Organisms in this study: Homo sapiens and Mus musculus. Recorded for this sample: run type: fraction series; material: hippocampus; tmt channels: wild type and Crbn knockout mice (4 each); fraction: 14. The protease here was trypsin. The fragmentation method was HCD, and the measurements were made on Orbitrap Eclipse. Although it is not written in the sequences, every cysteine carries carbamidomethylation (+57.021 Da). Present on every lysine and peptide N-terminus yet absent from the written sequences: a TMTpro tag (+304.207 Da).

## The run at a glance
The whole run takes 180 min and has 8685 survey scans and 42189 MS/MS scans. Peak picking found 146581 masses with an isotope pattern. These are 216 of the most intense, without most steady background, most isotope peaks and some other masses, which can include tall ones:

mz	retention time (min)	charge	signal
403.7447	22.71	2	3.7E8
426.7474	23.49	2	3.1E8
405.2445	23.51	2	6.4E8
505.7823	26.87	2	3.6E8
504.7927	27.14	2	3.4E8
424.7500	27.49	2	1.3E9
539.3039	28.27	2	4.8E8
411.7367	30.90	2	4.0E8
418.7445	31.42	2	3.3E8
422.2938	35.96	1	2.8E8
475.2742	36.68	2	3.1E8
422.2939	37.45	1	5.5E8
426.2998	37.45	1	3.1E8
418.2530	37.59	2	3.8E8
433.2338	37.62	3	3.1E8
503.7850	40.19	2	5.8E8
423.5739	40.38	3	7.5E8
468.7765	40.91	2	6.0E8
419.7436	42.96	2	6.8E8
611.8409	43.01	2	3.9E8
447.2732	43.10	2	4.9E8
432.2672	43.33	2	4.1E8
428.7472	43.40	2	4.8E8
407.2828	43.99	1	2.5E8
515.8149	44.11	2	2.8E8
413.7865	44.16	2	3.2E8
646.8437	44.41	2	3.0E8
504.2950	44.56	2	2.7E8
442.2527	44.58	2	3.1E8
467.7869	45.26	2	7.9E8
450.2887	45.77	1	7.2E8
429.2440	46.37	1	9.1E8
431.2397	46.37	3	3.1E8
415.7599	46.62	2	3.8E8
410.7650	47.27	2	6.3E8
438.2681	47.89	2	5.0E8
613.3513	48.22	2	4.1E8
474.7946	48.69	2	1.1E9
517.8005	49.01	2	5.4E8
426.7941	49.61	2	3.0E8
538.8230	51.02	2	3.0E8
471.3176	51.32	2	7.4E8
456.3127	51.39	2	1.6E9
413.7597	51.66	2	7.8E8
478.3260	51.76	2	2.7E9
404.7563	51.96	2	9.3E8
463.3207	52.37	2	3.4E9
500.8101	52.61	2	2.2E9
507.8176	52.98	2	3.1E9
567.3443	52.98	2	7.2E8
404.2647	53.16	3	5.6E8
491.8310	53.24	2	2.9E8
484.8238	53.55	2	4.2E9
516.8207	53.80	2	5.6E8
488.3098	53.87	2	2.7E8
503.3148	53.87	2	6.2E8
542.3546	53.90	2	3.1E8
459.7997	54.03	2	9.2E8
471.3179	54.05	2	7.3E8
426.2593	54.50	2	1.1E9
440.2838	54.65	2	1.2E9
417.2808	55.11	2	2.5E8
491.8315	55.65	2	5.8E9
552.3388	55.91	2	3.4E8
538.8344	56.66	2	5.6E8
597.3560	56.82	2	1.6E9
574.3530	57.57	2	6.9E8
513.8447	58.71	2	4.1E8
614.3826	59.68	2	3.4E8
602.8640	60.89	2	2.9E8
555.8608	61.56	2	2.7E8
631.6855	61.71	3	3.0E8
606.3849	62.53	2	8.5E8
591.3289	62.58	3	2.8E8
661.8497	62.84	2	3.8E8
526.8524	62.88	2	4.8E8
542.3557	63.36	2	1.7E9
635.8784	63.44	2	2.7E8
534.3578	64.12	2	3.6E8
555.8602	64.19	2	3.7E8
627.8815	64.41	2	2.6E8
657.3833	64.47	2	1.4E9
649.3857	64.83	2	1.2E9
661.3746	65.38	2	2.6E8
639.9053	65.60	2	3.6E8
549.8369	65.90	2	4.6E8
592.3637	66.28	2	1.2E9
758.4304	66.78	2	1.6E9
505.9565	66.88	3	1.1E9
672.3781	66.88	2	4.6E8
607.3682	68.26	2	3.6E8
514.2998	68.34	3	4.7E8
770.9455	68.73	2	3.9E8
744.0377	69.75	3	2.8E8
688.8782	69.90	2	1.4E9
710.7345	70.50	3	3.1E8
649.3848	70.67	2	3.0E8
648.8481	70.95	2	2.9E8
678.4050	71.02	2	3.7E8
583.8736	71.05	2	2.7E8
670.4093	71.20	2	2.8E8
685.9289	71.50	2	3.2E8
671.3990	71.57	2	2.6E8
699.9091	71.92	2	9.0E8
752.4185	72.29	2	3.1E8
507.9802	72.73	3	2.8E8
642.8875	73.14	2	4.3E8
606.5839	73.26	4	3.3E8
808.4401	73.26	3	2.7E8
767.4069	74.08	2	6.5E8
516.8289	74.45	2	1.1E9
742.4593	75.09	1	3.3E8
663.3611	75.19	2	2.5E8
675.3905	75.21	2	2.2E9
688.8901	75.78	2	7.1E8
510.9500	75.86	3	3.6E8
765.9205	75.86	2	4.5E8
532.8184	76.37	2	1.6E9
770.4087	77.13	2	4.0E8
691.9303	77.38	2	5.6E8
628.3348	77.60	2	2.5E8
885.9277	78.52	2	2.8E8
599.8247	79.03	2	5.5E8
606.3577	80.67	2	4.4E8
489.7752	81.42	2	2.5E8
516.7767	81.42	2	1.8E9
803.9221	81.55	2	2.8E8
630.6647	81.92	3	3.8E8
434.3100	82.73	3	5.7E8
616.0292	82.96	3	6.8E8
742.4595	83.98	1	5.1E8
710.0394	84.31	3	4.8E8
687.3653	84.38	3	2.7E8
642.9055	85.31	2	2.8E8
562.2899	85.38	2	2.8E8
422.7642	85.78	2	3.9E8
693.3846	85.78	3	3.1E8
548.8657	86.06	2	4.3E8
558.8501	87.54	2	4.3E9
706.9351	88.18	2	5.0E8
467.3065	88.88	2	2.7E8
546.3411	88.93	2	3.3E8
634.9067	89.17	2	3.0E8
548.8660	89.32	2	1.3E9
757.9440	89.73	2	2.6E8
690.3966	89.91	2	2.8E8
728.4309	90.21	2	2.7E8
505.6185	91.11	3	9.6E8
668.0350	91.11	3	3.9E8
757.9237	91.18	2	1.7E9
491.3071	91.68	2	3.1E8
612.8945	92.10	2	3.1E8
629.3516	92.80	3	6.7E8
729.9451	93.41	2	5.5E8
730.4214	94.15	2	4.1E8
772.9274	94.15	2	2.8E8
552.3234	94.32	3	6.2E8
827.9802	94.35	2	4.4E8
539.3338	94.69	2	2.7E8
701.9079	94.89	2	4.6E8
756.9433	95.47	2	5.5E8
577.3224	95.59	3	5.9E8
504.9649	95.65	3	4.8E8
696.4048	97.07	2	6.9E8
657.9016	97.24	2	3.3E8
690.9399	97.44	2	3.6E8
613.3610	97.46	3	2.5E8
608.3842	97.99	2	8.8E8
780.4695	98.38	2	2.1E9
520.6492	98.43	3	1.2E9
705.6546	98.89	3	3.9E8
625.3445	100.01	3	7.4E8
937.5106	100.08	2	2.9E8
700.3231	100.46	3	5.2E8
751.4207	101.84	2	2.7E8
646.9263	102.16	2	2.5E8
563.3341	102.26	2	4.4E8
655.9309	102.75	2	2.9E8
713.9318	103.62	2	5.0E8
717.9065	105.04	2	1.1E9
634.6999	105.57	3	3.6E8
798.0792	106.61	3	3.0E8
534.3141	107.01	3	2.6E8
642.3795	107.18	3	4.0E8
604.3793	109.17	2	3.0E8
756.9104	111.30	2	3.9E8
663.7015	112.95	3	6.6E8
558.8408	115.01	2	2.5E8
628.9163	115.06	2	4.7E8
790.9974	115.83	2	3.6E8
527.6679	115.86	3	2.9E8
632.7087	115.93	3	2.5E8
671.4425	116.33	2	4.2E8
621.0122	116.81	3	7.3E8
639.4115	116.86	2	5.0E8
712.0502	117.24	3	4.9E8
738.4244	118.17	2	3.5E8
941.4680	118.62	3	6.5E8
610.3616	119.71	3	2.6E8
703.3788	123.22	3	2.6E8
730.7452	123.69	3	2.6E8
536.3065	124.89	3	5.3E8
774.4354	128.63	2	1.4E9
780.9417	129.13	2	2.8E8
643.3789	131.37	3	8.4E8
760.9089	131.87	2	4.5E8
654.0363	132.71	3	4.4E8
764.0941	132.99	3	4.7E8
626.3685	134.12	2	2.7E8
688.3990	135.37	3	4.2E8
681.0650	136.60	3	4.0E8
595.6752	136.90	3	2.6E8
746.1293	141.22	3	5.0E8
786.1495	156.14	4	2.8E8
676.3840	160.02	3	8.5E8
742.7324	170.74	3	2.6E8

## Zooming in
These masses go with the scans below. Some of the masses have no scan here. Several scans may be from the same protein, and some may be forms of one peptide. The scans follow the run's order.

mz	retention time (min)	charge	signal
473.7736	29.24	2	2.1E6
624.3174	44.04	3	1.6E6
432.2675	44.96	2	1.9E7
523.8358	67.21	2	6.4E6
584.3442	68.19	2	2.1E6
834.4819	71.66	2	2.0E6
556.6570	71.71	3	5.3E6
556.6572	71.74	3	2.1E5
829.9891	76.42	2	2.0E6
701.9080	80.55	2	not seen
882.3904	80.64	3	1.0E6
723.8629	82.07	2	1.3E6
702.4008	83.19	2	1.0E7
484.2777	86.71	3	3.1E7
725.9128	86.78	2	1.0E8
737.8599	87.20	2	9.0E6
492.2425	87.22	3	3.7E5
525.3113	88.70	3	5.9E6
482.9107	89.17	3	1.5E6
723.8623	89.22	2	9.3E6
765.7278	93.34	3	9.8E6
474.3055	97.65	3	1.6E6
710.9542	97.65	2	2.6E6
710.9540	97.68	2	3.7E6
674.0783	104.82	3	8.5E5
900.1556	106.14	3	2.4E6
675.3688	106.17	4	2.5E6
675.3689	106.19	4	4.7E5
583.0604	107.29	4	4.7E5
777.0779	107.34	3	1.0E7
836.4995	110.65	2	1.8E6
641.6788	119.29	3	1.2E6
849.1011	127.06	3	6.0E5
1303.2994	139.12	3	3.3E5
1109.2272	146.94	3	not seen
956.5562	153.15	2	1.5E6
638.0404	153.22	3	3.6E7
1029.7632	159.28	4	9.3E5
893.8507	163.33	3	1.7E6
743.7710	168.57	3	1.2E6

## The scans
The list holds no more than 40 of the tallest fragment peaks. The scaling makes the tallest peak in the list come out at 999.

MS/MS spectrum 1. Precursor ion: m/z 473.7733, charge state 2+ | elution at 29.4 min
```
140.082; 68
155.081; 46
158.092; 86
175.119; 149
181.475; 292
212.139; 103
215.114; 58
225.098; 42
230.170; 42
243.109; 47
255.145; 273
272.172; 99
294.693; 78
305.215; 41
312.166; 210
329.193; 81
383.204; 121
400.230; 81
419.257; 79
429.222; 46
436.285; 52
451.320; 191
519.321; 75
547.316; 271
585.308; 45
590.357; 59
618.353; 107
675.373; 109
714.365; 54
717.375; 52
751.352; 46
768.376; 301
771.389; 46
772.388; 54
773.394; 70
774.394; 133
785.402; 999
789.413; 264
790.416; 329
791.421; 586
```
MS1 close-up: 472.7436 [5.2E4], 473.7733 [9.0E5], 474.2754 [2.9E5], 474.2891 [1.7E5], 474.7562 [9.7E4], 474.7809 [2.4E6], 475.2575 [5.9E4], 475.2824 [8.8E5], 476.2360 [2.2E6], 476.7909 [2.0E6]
Proposed sequence: GGQAGPR
Probability correct: 99%
Next best: none found
Source protein: WD repeat-containing protein 18 (Wdr18, Q4VBE8)
Annotation: y1 (175.119); y2 (272.172); y3 (329.193); y4 (400.230); y6 (585.308); b2 (419.257); b3 (547.316); b4 (618.353); b5 (675.373); y1-17 (158.092); y2-17 (255.145); y3-17 (312.166); y4-17 (383.204); a3 (519.321); a4 (590.357); whole tag (305.215)

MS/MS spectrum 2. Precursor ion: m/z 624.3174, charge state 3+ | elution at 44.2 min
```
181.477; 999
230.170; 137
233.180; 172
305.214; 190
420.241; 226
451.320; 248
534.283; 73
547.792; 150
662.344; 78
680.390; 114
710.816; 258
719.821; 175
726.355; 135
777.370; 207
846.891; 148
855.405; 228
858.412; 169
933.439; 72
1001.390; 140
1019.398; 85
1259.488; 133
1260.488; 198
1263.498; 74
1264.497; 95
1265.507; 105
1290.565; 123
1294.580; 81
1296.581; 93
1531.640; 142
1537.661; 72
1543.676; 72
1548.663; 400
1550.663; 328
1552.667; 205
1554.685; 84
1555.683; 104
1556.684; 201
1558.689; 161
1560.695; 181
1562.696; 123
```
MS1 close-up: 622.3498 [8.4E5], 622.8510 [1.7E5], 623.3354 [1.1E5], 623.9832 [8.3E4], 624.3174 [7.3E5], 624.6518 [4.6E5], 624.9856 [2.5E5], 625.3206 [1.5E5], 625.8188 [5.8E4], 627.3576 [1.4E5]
Proposed sequence: DNQDREENDK
Probability correct: 99%
Next best: none found
Source protein: Eukaryotic translation initiation factor 3 subunit A (Eif3a, P23116)
Annotation: y1 (451.320); y3 (680.390); y6^2 (547.792); y9^2 (726.355); b1 (420.241); b2 (534.283); b3 (662.344); b4 (777.370); b9^2 (710.816); whole tag (305.214)

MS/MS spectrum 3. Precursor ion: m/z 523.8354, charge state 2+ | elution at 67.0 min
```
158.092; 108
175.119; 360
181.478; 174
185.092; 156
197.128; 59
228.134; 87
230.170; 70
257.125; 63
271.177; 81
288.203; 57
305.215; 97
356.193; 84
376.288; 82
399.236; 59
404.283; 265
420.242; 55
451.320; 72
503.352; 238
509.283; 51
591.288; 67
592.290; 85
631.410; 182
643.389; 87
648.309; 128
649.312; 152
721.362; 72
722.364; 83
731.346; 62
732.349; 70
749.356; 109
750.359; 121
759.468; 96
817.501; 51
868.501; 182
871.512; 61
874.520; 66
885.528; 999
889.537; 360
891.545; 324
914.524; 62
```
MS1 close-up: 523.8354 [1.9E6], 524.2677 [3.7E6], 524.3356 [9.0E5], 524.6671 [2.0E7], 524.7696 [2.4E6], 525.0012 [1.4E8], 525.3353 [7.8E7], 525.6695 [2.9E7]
Proposed sequence: none found

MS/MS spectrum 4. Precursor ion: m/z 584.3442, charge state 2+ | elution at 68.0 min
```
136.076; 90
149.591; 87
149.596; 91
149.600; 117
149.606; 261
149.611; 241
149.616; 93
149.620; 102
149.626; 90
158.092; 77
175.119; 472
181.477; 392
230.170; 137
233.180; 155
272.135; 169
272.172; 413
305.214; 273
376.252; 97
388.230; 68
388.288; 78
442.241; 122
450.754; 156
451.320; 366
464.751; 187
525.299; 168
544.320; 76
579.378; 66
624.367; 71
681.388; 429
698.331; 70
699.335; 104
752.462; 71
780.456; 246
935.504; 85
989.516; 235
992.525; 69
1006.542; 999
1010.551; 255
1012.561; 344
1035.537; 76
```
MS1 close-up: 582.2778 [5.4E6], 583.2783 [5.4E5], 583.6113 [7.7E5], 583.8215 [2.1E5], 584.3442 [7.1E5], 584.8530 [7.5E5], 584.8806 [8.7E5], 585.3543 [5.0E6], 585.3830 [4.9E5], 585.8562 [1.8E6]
Proposed sequence: GYVGVVNR
Probability correct: 99%
Next best: none found
Source protein: Dynamin-3 (Dnm3, Q8BZ98)
Annotation: y1 (175.119); y3 (388.230); y5 (544.320); b2 (525.299); b3 (624.367); b4 (681.388); b5 (780.456); y1-17 (158.092); y2-17 (272.135); a5 (752.462); immonium Y (136.076); whole tag (305.214)

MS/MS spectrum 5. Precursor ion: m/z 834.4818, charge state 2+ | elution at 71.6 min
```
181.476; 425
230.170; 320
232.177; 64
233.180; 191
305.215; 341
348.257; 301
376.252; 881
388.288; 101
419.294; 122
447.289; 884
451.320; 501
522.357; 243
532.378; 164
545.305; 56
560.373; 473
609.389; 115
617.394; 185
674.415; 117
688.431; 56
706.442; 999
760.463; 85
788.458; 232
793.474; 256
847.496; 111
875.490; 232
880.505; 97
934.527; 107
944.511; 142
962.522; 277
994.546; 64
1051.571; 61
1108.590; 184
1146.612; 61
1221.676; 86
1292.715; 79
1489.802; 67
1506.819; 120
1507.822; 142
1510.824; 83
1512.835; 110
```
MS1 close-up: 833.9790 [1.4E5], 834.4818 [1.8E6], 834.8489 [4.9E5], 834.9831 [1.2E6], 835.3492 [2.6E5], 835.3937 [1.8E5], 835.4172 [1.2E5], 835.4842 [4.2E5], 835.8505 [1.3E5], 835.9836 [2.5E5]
Proposed sequence: AALGGNSSPSAK
Probability correct: 99%
Next best: none found
Source protein: Large ribosomal subunit protein P2 (Rplp2, P99027)
Annotation: y1 (451.320); y2 (522.357); y3 (609.389); y4 (706.442); y5 (793.474); y6 (880.505); y7 (994.546); y8 (1051.571); y9 (1108.590); y10 (1221.676); y11 (1292.715); b1 (376.252); b2 (447.289); b3 (560.373); b4 (617.394); b5 (674.415); b6 (788.458); b7 (875.490); b8 (962.522); b10 (1146.612); y4-18 (688.431); b8-18 (944.511); a1 (348.257); a2 (419.294); a3 (532.378); a6 (760.463); a7 (847.496); a8 (934.527); whole tag (305.215)

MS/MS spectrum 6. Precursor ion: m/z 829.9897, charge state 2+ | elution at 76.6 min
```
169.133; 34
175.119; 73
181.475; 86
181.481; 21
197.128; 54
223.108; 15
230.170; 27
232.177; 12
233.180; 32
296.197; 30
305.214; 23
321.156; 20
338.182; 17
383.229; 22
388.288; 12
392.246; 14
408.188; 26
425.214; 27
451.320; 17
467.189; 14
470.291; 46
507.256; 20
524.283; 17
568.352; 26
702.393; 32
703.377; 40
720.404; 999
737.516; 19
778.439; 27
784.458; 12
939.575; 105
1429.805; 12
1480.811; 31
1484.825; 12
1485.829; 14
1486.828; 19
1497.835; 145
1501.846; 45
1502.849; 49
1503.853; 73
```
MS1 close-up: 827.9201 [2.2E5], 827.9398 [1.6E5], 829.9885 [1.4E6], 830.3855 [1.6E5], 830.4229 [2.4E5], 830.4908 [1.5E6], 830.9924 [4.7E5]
Proposed sequence: KSDPVVSYR
Probability correct: 99%
Next best: none found
Source protein: Elongation factor 2 (Eef2, P58252)
Annotation: y1 (175.119); y2 (338.182); y3 (425.214); y4 (524.283); y6 (720.404); b1 (737.516); b3 (939.575); b5^2 (568.352); y2-17 (321.156); y3-17 (408.188); y4-17 (507.256); y6-18 (702.393); y6-17 (703.377); internal-PV-28 (169.133); internal-PV (197.128); internal-PVV (296.197); internal-PVVS (383.229); whole tag (305.214)

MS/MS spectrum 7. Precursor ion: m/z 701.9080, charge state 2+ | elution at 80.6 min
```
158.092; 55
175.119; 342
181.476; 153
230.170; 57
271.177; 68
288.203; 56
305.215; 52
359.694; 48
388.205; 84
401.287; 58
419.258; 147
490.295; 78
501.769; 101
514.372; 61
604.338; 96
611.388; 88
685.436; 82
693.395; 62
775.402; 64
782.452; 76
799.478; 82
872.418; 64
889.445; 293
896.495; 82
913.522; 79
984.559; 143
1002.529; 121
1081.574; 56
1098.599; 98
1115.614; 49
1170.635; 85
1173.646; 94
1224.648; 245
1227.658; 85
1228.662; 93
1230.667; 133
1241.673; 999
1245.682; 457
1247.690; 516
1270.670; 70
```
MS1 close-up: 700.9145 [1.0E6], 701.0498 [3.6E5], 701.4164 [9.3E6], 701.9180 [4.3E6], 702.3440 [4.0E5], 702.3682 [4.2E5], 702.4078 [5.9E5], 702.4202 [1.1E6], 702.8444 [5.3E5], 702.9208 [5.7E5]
Proposed sequence: NANNGNLLLR
Probability correct: 99%
Next best: none found
Source protein: Lupus La protein homolog (Ssb, P32067)
Annotation: y1 (175.119); y2 (288.203); y3 (401.287); y4 (514.372); y6 (685.436); y7 (799.478); y8 (913.522); y9 (984.559); b1 (419.258); b2 (490.295); b3 (604.338); b5 (775.402); b6 (889.445); b7 (1002.529); b8 (1115.614); y1-17 (158.092); y2-17 (271.177); y5-17 (611.388); y7-17 (782.452); y8-17 (896.495); b6-17 (872.418); parent-17^2 (693.395); whole tag (305.215)

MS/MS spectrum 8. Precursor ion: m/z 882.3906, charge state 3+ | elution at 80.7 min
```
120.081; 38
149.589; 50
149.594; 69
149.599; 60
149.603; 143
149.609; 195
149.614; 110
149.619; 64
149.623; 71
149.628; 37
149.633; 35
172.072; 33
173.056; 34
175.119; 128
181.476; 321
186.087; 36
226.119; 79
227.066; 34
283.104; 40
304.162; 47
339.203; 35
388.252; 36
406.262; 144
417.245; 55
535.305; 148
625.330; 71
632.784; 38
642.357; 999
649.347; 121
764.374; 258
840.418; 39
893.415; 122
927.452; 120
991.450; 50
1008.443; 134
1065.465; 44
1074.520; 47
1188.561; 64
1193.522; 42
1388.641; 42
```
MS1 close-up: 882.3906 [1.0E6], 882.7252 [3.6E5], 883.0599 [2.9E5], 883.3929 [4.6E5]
Proposed sequence: TENDEN[Deamidated]GQAENFSM[Oxidation]DPQLER
Probability correct: 99%
Next best: none found
Source protein: Dynamin-3 (Dnm3, Q8BZ98)
Annotation: y1 (175.119); y2 (304.162); y3 (417.245); y5 (642.357); y8 (991.450); b1 (406.262); b2 (535.305); b3 (649.347); b4 (764.374); b5 (893.415); b6 (1008.443); b7 (1065.465); b8 (1193.522); y5-17 (625.330); y7-64 (840.418); y8-64 (927.452); y9-64 (1074.520); y10-64 (1188.561); y12-64 (1388.641); internal-N[Deamidated]G (173.056); internal-GQ (186.087); internal-PQ (226.119); internal-PQL (339.203); immonium F (120.081)

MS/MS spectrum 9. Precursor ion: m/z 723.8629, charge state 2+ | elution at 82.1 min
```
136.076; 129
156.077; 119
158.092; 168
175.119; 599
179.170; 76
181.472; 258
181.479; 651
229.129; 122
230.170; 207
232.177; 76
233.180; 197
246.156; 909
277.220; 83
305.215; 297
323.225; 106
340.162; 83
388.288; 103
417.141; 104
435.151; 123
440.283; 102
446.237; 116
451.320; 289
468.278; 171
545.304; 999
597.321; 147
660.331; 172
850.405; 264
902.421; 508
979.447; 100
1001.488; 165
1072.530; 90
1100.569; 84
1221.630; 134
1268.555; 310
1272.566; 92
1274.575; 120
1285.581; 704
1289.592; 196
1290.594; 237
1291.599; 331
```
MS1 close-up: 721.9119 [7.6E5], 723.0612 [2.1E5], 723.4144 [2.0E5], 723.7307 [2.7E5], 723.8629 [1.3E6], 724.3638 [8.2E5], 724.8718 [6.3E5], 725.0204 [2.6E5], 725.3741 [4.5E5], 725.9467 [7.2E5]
Proposed sequence: YEW[Trp->Kynurenin]DVAEAR
Probability correct: 90%
Next best: none found
Source protein: Elongation factor 2 (Eef2, P58252)
Annotation: y1 (175.119); y2 (246.156); y4 (446.237); y5 (545.304); y6 (660.331); y7 (850.405); y8 (979.447); b1 (468.278); b2 (597.321); b4 (902.421); b5 (1001.488); b6 (1072.530); y1-17 (158.092); y2-17 (229.129); a1 (440.283); internal-EW[Trp->Kynurenin]D-18 (417.141); internal-EW[Trp->Kynurenin]D (435.151); immonium Y (136.076); whole tag (305.215)

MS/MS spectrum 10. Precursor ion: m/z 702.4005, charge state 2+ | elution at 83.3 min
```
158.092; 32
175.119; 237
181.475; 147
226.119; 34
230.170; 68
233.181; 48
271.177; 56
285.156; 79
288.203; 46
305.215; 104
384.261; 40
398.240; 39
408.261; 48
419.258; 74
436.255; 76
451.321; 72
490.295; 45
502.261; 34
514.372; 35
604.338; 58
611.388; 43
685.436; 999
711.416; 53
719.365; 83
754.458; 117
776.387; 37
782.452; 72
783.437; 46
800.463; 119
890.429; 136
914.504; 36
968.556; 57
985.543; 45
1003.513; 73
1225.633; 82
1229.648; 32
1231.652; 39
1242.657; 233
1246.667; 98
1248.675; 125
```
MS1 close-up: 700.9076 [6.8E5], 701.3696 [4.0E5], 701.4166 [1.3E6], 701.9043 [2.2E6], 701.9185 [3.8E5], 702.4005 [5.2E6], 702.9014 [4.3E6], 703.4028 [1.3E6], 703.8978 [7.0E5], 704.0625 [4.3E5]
Against scan 7, this peptide measures about 0.98 Da heavier. Shared peaks include scan 7's b1, b2, b3, y1, y2, y4 and y6. Shifted by that mass: scan 7's b5 to 776.387, b6 to 890.429, b7 to 1003.513, y7 to 800.463, y8 to 914.504.
Proposed sequence: NANN[Deamidated]GNLLLR
Probability correct: 99%
Next best: none found
Source protein: Lupus La protein homolog (Ssb, P32067)
Annotation: y1 (175.119); y2 (288.203); y4 (514.372); y6 (685.436); y7 (800.463); y8 (914.504); y9 (985.543); b1 (419.258); b2 (490.295); b3 (604.338); b4 (719.365); b5 (776.387); b6 (890.429); b7 (1003.513); y1-17 (158.092); y2-17 (271.177); y3-17 (384.261); y5-17 (611.388); y7-17 (783.437); internal-GNL (285.156); internal-GNLL (398.240); whole tag (305.215)

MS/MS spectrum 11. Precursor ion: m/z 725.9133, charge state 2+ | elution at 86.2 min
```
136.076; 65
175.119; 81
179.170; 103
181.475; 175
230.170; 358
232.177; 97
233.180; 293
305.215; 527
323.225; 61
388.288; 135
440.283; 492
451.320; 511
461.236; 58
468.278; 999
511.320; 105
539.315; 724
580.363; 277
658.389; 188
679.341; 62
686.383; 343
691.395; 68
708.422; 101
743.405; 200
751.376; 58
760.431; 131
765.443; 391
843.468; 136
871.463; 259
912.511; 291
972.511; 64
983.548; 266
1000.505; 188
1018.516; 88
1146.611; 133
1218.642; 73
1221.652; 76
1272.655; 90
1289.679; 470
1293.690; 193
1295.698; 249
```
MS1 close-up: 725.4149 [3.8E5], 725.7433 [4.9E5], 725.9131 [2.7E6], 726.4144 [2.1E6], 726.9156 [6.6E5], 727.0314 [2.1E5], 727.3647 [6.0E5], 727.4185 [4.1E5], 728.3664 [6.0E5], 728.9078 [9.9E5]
Proposed sequence: YAFGQEK
Probability correct: 99%
Next best: none found
Source protein: NADH dehydrogenase [ubiquinone] 1 alpha subcomplex subunit 2 (Ndufa2, Q9CQ75)
Annotation: y1 (451.320); y2 (580.363); y3 (708.422); y4 (765.443); y5 (912.511); y6 (983.548); b1 (468.278); b2 (539.315); b3 (686.383); b4 (743.405); b5 (871.463); b6 (1000.505); y3-17 (691.395); a1 (440.283); a2 (511.320); a3 (658.389); a5 (843.468); a6 (972.511); immonium Y (136.076); whole tag (305.215)

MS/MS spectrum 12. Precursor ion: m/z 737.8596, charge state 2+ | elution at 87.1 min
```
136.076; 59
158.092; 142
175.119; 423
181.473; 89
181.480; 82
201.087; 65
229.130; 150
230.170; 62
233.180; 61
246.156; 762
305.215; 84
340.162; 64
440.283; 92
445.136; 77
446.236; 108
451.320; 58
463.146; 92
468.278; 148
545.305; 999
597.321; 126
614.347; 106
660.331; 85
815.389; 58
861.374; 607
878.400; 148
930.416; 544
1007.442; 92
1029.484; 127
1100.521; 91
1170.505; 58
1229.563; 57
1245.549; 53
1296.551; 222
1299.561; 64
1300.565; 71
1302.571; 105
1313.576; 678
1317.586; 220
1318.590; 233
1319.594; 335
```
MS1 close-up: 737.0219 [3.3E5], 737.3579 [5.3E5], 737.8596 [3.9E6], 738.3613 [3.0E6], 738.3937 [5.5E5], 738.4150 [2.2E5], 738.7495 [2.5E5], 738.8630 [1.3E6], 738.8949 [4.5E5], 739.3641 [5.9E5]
Compared with scan 9, the neutral mass is about 27.99 Da heavier. Recurring here: that scan's b1, b2, y1, y2, y4, y5 and y6. Moved by the same mass: that scan's b4 to 930.416, b5 to 1029.484, b6 to 1100.521, y7 to 878.400, y8 to 1007.442.
Proposed sequence: YEW[Dioxidation]DVAEAR
Probability correct: 90%
Next best: none found
Source protein: Elongation factor 2 (Eef2, P58252)
Annotation: y1 (175.119); y2 (246.156); y4 (446.236); y5 (545.305); y6 (660.331); y7 (878.400); y8 (1007.442); b1 (468.278); b2 (597.321); b3 (815.389); b4 (930.416); b5 (1029.484); b6 (1100.521); b7 (1229.563); y1-17 (158.092); y2-17 (229.130); y7-17 (861.374); a1 (440.283); internal-AE (201.087); internal-EW[Dioxidation]D-18 (445.136); internal-EW[Dioxidation]D (463.146); immonium Y (136.076); whole tag (305.215)

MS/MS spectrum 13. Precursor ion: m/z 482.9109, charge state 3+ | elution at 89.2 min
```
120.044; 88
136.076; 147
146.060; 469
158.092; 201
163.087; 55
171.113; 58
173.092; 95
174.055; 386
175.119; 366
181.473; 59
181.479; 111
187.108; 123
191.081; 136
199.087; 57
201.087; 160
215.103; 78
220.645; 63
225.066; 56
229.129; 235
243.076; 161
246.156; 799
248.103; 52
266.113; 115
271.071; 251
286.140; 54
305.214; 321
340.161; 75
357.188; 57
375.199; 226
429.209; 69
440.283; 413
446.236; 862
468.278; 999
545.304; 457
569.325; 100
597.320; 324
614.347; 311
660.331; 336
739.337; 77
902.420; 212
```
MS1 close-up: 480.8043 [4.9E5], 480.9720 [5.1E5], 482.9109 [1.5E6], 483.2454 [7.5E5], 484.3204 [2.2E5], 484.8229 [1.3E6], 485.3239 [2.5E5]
The same neutral mass as scan 9, in a different charge state, but 7 min later. The peaks in common include that scan's b1, b2, b4, y1, y2, y4, y5 and y6.
Proposed sequence: YEW[Trp->Kynurenin]DVAEAR
Probability correct: 90%
Next best: none found
Source protein: Elongation factor 2 (Eef2, P58252)
Annotation: y1 (175.119); y2 (246.156); y3 (375.199); y4 (446.236); y5 (545.304); y6 (660.331); b1 (468.278); b2 (597.320); b4 (902.420); y1-17 (158.092); y2-17 (229.129); y3-18 (357.188); y4-17 (429.209); a1 (440.283); a2 (569.325); internal-VA (171.113); internal-AE-28 (173.092); internal-DV-28 (187.108); internal-AE (201.087); internal-DV (215.103); internal-DVA (286.140); immonium Y (136.076); whole tag (305.214)

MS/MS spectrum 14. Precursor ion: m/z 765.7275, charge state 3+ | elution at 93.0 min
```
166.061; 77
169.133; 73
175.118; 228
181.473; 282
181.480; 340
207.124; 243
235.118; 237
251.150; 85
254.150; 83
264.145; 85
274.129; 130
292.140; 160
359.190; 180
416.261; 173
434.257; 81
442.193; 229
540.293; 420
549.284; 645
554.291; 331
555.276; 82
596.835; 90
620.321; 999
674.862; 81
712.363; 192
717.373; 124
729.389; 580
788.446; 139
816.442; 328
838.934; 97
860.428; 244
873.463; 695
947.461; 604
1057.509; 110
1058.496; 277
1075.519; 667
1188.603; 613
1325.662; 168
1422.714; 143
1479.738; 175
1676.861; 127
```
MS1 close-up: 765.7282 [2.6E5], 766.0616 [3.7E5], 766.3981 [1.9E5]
Proposed sequence: EDAPVGPHLQSMPSEQIR
Probability correct: 99%
Next best: none found
Source protein: Eukaryotic translation initiation factor 3 subunit A (Eif3a, P23116)
Annotation: y1 (175.118); y3 (416.261); y6 (729.389); y7 (860.428); y8 (947.461); y9 (1075.519); y10 (1188.603); y11 (1325.662); y12 (1422.714); y13 (1479.738); b1 (434.257); b2 (549.284); b3 (620.321); b4 (717.373); b5 (816.442); b6 (873.463); b8^2 (554.291); b10^2 (674.862); y6-17 (712.363); y9-18 (1057.509); y9-17 (1058.496); a5 (788.446); internal-PH-28 (207.124); internal-PH (235.118); internal-HL (251.150); internal-PVG (254.150); internal-GPH (292.140); internal-PSEQ (442.193); internal-PSEQI (555.276)

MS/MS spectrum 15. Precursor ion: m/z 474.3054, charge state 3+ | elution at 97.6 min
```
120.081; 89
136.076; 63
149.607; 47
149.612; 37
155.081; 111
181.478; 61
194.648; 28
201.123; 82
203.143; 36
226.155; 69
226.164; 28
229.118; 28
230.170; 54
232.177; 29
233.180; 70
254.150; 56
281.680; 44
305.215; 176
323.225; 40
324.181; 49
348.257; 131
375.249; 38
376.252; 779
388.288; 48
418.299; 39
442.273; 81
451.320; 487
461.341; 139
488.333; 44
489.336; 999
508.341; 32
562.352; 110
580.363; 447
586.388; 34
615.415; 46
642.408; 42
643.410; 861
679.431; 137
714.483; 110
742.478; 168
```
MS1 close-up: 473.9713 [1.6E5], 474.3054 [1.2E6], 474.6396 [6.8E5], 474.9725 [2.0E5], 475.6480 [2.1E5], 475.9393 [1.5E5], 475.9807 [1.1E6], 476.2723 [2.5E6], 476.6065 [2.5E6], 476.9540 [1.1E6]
Proposed sequence: AIPGVVEK
Probability correct: 99%
Next best: none found
Source protein: Exosome RNA helicase MTR4 (Mtrex, Q9CZU3)
Annotation: y1 (451.320); y1^2 (226.164); y2 (580.363); y3 (679.431); b1 (376.252); b2 (489.336); b3 (586.388); b4 (643.410); b5 (742.478); y2-18 (562.352); y2-18^2 (281.680); a1 (348.257); a2 (461.341); a4 (615.415); a5 (714.483); internal-PG (155.081); internal-VE-28 (201.123); internal-VE (229.118); internal-PGV (254.150); whole tag (305.215)

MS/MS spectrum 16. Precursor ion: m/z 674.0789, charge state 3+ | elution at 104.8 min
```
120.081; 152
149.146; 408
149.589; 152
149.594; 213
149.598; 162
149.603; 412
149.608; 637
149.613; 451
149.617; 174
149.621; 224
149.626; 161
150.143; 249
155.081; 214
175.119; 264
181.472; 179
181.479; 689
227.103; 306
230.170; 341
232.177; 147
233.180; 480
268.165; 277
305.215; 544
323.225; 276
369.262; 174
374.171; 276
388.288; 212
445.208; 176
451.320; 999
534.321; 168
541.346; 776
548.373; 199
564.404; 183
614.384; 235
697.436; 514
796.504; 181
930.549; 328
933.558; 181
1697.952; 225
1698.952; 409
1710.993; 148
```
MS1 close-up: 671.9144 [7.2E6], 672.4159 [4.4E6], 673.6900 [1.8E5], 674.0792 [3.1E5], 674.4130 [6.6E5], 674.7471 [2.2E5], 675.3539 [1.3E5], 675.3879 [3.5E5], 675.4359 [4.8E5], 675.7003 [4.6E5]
Proposed sequence: KIQGIEEYK
Probability correct: 90%
Next best: none found
Source protein: Cytoplasmic dynein 1 light intermediate chain 1 (DYNC1LI1, Q9Y6G9, Homo sapiens)
Annotation: y1 (451.320); y2 (614.384); b1^2 (369.262); whole tag (305.215)

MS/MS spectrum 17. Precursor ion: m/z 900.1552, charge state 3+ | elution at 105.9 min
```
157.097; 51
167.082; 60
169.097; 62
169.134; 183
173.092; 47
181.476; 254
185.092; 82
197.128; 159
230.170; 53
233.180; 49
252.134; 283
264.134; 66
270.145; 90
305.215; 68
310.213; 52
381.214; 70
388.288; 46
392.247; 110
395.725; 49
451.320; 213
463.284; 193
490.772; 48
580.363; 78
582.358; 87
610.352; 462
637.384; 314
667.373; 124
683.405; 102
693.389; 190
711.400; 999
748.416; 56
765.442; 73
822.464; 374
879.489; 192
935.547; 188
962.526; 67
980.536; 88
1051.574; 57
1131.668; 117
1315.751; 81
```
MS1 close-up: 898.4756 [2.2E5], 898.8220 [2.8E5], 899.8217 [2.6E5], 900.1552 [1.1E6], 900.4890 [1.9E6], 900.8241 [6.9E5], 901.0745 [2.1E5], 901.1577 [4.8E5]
Proposed sequence: SAFTPATATGSSPSPVLGQGEK
Probability correct: 99%
Next best: none found
Source protein: Intersectin-1 (Itsn1, Q9Z0R4)
Annotation: y1 (451.320); y2 (580.363); y3 (637.384); y4 (765.442); y5 (822.464); y6 (935.547); y8 (1131.668); y10 (1315.751); b1 (392.247); b2 (463.284); b3 (610.352); b4 (711.400); b6 (879.489); b7 (980.536); b8 (1051.574); y4-17 (748.416); b4-18 (693.389); b7-18 (962.526); a3 (582.358); a4 (683.405); internal-SP-28 (157.097); internal-SP-18 (167.082); internal-PA (169.097); internal-PV-28 (169.134); internal-AT (173.092); internal-SP (185.092); internal-PV (197.128); internal-TPA-18 (252.134); internal-TPA (270.145); internal-PVL (310.213); internal-PSPV (381.214); whole tag (305.215)

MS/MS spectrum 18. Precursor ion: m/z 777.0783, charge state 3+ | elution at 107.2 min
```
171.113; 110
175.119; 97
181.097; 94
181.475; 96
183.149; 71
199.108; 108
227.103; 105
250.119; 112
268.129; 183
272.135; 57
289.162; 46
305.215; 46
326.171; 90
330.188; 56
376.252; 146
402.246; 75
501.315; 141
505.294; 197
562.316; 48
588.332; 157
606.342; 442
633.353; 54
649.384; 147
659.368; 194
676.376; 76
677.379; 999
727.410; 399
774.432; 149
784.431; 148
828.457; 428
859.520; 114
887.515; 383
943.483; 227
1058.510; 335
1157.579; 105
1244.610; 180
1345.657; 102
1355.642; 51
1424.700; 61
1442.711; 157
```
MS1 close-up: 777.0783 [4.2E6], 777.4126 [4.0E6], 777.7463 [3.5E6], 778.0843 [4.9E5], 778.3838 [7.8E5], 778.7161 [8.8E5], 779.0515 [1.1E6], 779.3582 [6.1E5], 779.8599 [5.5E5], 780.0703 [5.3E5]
Proposed sequence: AETAPLPTSVDDTPEVLNR
Probability correct: 99%
Next best: none found
Source protein: Phosphatidate cytidylyltransferase 2 (Cds2, Q99L43)
Annotation: y1 (175.119); y2 (289.162); y3 (402.246); y4 (501.315); y6 (727.410); y7 (828.457); y8 (943.483); y9 (1058.510); y10 (1157.579); y11 (1244.610); y12 (1345.657); y13 (1442.711); b1 (376.252); b2 (505.294); b3 (606.342); b4 (677.379); b5 (774.432); b6 (887.515); y2-17 (272.135); y13-18 (1424.700); b3-18 (588.332); b4-18 (659.368); a4 (649.384); a6 (859.520); internal-PT-28 (171.113); internal-PT-18 (181.097); internal-PT (199.108); internal-PE (227.103); internal-PEV (326.171); whole tag (305.215)

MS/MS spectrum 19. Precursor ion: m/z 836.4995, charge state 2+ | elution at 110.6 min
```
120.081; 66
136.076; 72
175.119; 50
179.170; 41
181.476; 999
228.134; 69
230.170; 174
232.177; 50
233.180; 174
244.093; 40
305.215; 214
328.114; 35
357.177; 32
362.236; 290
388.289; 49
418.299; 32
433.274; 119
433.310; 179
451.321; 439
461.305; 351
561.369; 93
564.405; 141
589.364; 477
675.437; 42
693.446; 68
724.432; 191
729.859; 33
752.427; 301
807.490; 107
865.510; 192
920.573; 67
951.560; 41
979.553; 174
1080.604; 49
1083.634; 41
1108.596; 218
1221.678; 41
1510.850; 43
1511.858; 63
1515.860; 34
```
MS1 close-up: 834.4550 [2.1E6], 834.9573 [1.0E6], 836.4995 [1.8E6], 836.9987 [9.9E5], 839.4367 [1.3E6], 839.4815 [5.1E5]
Proposed sequence: GVQYLNEIK
Probability correct: 99%
Next best: none found
Source protein: Elongation factor 2 (Eef2, P58252)
Annotation: y1 (451.321); y2 (564.405); y3 (693.446); y4 (807.490); y5 (920.573); y6 (1083.634); b1 (362.236); b2 (461.305); b3 (589.364); b4 (752.427); b5 (865.510); b6 (979.553); b7 (1108.596); b8 (1221.678); y3-18 (675.437); a2 (433.310); a3 (561.369); a4 (724.432); a6 (951.560); a7 (1080.604); internal-VQ (228.134); internal-NE (244.093); internal-LNE (357.177); immonium Y (136.076); whole tag (305.215)

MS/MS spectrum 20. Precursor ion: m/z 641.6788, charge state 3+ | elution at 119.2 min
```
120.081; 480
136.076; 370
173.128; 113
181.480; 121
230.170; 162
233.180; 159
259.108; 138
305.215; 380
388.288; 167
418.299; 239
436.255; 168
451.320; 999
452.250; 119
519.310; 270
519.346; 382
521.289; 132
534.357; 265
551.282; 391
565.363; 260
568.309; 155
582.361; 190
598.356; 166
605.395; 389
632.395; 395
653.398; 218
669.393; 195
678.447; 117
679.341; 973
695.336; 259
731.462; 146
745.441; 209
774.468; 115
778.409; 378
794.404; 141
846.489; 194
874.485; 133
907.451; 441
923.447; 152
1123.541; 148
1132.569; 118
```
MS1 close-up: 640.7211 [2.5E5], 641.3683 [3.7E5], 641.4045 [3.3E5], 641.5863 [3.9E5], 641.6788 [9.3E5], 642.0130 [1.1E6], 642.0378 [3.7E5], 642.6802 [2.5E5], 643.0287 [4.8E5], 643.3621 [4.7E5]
Proposed sequence: MDQVEFSIAM[Oxidation]K
Probability correct: 99%
Next best: none found
Source protein: Intersectin-1 (Itsn1, Q9Z0R4)
Annotation: y1 (451.320); y2 (598.356); y3 (669.393); b1 (436.255); b2 (551.282); b3 (679.341); b4 (778.409); b5 (907.451); y2-64 (534.357); y3-64 (605.395); b7-18 (1123.541); immonium F (120.081); whole tag (305.215)

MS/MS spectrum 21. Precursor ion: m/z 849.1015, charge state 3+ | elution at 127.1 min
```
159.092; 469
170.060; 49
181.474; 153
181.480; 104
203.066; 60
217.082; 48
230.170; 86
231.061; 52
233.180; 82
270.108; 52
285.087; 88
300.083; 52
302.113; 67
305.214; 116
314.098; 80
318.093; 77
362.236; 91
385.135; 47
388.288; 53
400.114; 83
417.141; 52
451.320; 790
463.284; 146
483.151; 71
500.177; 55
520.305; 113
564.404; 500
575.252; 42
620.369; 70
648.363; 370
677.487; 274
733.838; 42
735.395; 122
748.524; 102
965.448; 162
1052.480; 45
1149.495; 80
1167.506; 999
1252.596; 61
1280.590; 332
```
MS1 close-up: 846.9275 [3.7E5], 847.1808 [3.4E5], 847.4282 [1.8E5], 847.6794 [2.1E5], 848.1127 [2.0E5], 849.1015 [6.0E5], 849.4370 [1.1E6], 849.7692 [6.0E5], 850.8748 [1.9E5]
Proposed sequence: GTGQSDDSDIWDDTALIK
Probability correct: 99%
Next best: none found
Source protein: Survival motor neuron protein (Smn1, P97801)
Annotation: y1 (451.320); y2 (564.404); y3 (677.487); y4 (748.524); b1 (362.236); b2 (463.284); b3 (520.305); b4 (648.363); b5 (735.395); b7 (965.448); b8 (1052.480); b9 (1167.506); b10 (1280.590); b9-18 (1149.495); a4 (620.369); a10 (1252.596); internal-SD (203.066); internal-DT (217.082); internal-DD (231.061); internal-SDD-18 (300.083); internal-WD (302.113); internal-SDD (318.093); internal-WDD (417.141); immonium W (159.092); whole tag (305.214)

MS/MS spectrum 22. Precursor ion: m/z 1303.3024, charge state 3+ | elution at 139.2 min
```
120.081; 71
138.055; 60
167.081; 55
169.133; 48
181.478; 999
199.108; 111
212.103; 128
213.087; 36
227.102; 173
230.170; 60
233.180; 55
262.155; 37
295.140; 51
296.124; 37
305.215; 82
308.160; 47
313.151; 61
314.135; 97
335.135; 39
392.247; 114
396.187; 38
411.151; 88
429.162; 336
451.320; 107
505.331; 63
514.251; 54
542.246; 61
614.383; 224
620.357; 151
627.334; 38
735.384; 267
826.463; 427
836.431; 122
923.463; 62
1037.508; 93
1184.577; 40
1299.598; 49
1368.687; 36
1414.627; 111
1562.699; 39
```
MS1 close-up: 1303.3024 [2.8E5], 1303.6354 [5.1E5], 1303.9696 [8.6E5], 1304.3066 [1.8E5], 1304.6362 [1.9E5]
Proposed sequence: SIDDTSNFDDFPESDILQPVPNTTEPDYK
Probability correct: 99%
Next best: none found
Source protein: Serine/threonine-protein kinase 38-like (Stk38l, Q7TSE6)
Annotation: y1 (451.320); y2 (614.383); y4 (826.463); y9 (1368.687); b1 (392.247); b2 (505.331); b3 (620.357); b4 (735.384); b5 (836.431); b6 (923.463); b7 (1037.508); b8 (1184.577); b9 (1299.598); b10 (1414.627); internal-PE-28 (199.108); internal-PN (212.103); internal-PD (213.087); internal-PE (227.102); internal-PNT-18 (295.140); internal-PES-18 (296.124); internal-PNT (313.151); internal-PES (314.135); internal-PESD (429.162); internal-PESDI (542.246); immonium F (120.081); whole tag (305.215)

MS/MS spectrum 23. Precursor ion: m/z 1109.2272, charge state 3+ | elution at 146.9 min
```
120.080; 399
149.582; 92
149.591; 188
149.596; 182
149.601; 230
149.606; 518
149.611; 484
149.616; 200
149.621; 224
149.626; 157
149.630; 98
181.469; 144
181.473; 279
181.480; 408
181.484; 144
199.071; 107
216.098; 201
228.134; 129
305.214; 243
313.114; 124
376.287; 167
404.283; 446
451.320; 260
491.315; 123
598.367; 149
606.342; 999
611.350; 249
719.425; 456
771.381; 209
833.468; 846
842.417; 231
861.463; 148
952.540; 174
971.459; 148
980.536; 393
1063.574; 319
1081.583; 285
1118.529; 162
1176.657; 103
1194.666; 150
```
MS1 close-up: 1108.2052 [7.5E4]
Proposed sequence: VSDINFTLNTNESGNIALFEACCK
Probability correct: 99%
Next best: none found
Source protein: Serine/threonine-protein phosphatase 6 regulatory subunit 3 (Ppp6r3, Q922D4)
Annotation: y1 (451.320); y2 (611.350); y3 (771.381); y4 (842.417); y5 (971.459); y6 (1118.529); b1 (404.283); b2 (491.315); b3 (606.342); b4 (719.425); b5 (833.468); b6 (980.536); b7 (1081.583); b8 (1194.666); b7-18 (1063.574); b8-18 (1176.657); a1 (376.287); a6 (952.540); internal-NT (216.098); internal-IN (228.134); immonium F (120.080); whole tag (305.214)

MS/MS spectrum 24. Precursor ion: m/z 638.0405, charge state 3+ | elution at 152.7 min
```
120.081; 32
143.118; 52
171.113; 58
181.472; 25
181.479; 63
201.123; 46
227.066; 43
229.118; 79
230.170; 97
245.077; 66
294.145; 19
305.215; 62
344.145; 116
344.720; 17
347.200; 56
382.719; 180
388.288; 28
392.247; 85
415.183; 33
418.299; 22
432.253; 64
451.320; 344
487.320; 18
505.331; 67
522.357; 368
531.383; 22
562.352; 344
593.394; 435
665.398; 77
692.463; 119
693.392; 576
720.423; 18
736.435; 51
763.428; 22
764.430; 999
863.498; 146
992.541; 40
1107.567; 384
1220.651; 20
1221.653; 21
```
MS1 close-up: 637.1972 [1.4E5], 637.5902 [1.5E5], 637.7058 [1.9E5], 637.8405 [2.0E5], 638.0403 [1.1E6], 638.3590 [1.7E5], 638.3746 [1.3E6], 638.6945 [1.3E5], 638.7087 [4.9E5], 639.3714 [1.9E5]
Proposed sequence: SLGMAVEDLVAAK
Probability correct: 99%
Next best: none found
Source protein: Ketimine reductase mu-crystallin (Crym, O54983)
Annotation: y1 (451.320); y2 (522.357); y3 (593.394); y4 (692.463); b1 (392.247); b2 (505.331); b3 (562.352); b4 (693.392); b5 (764.430); b6 (863.498); b7 (992.541); b8 (1107.567); b9 (1220.651); b2-18 (487.320); a4 (665.398); a5 (736.435); internal-LG-28 (143.118); internal-LG (171.113); internal-VE-28 (201.123); internal-ED-18 (227.066); internal-VE (229.118); internal-ED (245.077); internal-VED (344.145); internal-AVED (415.183); whole tag (305.215); b9 isotope (1221.653)

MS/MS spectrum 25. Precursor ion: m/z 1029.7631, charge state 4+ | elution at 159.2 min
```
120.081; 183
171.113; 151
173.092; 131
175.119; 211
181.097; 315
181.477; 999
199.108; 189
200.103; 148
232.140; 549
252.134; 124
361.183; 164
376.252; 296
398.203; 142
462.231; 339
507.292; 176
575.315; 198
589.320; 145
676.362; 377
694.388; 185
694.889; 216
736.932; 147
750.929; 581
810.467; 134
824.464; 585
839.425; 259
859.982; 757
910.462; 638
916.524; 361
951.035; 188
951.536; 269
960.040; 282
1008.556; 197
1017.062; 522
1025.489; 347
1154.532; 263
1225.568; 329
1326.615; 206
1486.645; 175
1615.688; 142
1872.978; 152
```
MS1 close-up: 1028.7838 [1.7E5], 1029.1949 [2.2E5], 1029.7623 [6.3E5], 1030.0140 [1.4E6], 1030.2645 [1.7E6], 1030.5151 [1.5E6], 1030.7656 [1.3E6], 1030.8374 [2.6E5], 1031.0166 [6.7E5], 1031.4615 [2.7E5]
Proposed sequence: AMASINERPIIFALSNPTAQAECTAEDAYTLTEGR
Probability correct: 99%
Next best: none found
Source protein: NAD-dependent malic enzyme, mitochondrial (Me2, Q99KE1)
Annotation: y1 (175.119); y2 (232.140); y3 (361.183); y3^2 (181.097); y4 (462.231); y5 (575.315); y6 (676.362); y7 (839.425); y8 (910.462); y9 (1025.489); y10 (1154.532); y11 (1225.568); y12 (1326.615); y13 (1486.645); y14 (1615.688); b1 (376.252); b2 (507.292); b8^2 (589.320); b10^2 (694.388); b11^2 (750.929); b12^2 (824.464); b13^2 (859.982); b14^2 (916.524); b15^2 (960.040); b16^2 (1017.062); b15-18^2 (951.035); b16-17^2 (1008.556); internal-PT-28 (171.113); internal-TA (173.092); internal-PT (199.108); internal-AQ (200.103); internal-PTAQ (398.203); immonium F (120.081); b10^2 isotope (694.889); b15-18^2 isotope (951.536)

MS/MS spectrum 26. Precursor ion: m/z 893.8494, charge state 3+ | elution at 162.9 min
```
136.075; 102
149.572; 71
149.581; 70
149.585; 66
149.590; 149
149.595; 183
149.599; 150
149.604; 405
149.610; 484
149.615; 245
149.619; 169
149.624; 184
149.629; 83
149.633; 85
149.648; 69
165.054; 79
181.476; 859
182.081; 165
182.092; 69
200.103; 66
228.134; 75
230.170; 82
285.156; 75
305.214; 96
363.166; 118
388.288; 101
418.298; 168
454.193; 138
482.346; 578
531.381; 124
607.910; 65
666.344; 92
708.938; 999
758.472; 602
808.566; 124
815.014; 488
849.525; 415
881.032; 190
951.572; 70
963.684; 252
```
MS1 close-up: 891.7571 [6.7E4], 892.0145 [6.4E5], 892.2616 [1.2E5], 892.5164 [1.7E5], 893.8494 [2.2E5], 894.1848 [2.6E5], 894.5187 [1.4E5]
Proposed sequence: LLKPPGSDVLCILGAGVQAY
Probability correct: 90%
Next best: none found
Source protein: Ketimine reductase mu-crystallin (Crym, O54983)
Annotation: y1 (182.081); b1 (418.298); b2 (531.381); b3 (963.684); b3^2 (482.346); b6^2 (607.910); b8^2 (708.938); b9^2 (758.472); b10^2 (815.014); b12^2 (951.572); y3-18 (363.166); internal-QA (200.103); internal-VQ (228.134); internal-GVQ (285.156); internal-PPGSD (454.193); immonium Y (136.075); whole tag (305.214)

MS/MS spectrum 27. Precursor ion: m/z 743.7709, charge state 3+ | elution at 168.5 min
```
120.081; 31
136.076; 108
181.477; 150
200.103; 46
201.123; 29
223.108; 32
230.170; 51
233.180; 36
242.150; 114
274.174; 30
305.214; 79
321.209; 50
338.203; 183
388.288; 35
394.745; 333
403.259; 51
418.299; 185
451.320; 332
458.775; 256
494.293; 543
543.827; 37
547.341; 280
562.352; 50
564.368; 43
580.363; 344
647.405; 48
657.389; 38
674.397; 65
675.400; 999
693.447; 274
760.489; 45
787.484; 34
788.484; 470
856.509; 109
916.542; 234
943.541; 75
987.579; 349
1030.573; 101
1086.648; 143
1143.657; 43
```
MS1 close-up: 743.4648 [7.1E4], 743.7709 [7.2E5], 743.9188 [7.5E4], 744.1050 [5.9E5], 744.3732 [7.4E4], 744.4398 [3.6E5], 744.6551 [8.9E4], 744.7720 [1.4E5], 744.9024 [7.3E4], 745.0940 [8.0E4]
Proposed sequence: LEQLQAVLSSYLEK
Probability correct: 99%
Next best: none found
Source protein: WD repeat-containing protein 18 (Wdr18, Q4VBE8)
Annotation: y1 (451.320); y2 (580.363); y3 (693.447); y4 (856.509); y5 (943.541); y6 (1030.573); y7 (1143.657); y9^2 (657.389); b1 (418.299); b2 (547.341); b3 (675.400); b4 (788.484); b5 (916.542); b6 (987.579); b7 (1086.648); y2-18 (562.352); a3 (647.405); a4 (760.489); internal-QA (200.103); internal-LS (201.123); internal-QL (242.150); immonium Y (136.076); whole tag (305.214)

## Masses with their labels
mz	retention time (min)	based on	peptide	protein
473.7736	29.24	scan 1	GGQAGPR	Wdr18
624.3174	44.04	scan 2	DNQDREENDK	Eif3a
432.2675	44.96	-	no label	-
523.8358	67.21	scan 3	no label	-
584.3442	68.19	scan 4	GYVGVVNR	Dnm3
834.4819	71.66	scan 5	AALGGNSSPSAK	Rplp2
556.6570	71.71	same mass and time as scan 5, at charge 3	AALGGNSSPSAK	Rplp2
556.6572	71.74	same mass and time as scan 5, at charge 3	AALGGNSSPSAK	Rplp2
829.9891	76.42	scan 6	KSDPVVSYR	Eef2
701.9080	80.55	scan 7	NANNGNLLLR	Ssb
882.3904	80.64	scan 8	TENDEN[Deamidated]GQAENFSM[Oxidation]DPQLER	Dnm3
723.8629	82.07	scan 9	YEW[Trp->Kynurenin]DVAEAR	Eef2
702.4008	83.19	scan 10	NANN[Deamidated]GNLLLR	Ssb
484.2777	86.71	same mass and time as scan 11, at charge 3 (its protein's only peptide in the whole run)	YAFGQEK	Ndufa2 (rests on one peptide)
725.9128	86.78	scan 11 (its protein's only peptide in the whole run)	YAFGQEK	Ndufa2 (rests on one peptide)
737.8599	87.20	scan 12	YEW[Dioxidation]DVAEAR	Eef2
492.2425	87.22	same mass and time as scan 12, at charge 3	YEW[Dioxidation]DVAEAR	Eef2
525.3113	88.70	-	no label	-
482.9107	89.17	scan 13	YEW[Trp->Kynurenin]DVAEAR	Eef2
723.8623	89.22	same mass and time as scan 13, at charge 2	YEW[Trp->Kynurenin]DVAEAR	Eef2
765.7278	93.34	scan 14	EDAPVGPHLQSMPSEQIR	Eif3a
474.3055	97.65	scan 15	AIPGVVEK	Mtrex
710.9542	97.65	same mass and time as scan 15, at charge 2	AIPGVVEK	Mtrex
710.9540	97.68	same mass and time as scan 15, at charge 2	AIPGVVEK	Mtrex
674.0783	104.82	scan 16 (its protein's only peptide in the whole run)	KIQGIEEYK	DYNC1LI1 (rests on one peptide)
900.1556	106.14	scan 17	SAFTPATATGSSPSPVLGQGEK	Itsn1
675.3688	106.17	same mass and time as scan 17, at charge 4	SAFTPATATGSSPSPVLGQGEK	Itsn1
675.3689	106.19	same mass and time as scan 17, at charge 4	SAFTPATATGSSPSPVLGQGEK	Itsn1
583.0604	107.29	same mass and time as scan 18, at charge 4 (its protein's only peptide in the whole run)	AETAPLPTSVDDTPEVLNR	Cds2 (rests on one peptide)
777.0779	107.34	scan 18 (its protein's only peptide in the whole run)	AETAPLPTSVDDTPEVLNR	Cds2 (rests on one peptide)
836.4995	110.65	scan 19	GVQYLNEIK	Eef2
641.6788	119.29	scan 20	MDQVEFSIAM[Oxidation]K	Itsn1
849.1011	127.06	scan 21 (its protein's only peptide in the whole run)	GTGQSDDSDIWDDTALIK	Smn1 (rests on one peptide)
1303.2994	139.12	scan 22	SIDDTSNFDDFPESDILQPVPNTTEPDYK	Stk38l
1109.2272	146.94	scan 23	VSDINFTLNTNESGNIALFEACCK	Ppp6r3
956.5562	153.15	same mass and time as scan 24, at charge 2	SLGMAVEDLVAAK	Crym
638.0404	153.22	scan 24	SLGMAVEDLVAAK	Crym
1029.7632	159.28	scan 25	AMASINERPIIFALSNPTAQAECTAEDAYTLTEGR	Me2
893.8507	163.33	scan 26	LLKPPGSDVLCILGAGVQAY	Crym
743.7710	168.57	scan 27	LEQLQAVLSSYLEK	Wdr18

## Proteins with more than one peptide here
- Scans 1 and 27: 2 peptides of WD repeat-containing protein 18 (Wdr18, Q4VBE8). These scans cover residues 36-42 and 376-389 of its 431 residues.
- Scans 2 and 14: 2 peptides of Eukaryotic translation initiation factor 3 subunit A (Eif3a, P23116). These scans cover residues 503-520 and 1173-1182 of its 1344 residues.
- Scans 4 and 8: 2 peptides of Dynamin-3 (Dnm3, Q8BZ98). These scans cover residues 230-237 and 632-651 of its 863 residues.
- Scans 6, 9, 12, 13 and 19: 3 peptides of Elongation factor 2 (Eef2, P58252). These scans cover residues 572-580, 639-647 and 668-676 of its 858 residues.
- Scans 17 and 20: 2 peptides of Intersectin-1 (Itsn1, Q9Z0R4). These scans cover residues 73-83 and 884-905 of its 1714 residues.
- Scans 24 and 26: 2 peptides of Ketimine reductase mu-crystallin (Crym, O54983). These scans cover residues 129-148 and 291-303 of its 313 residues.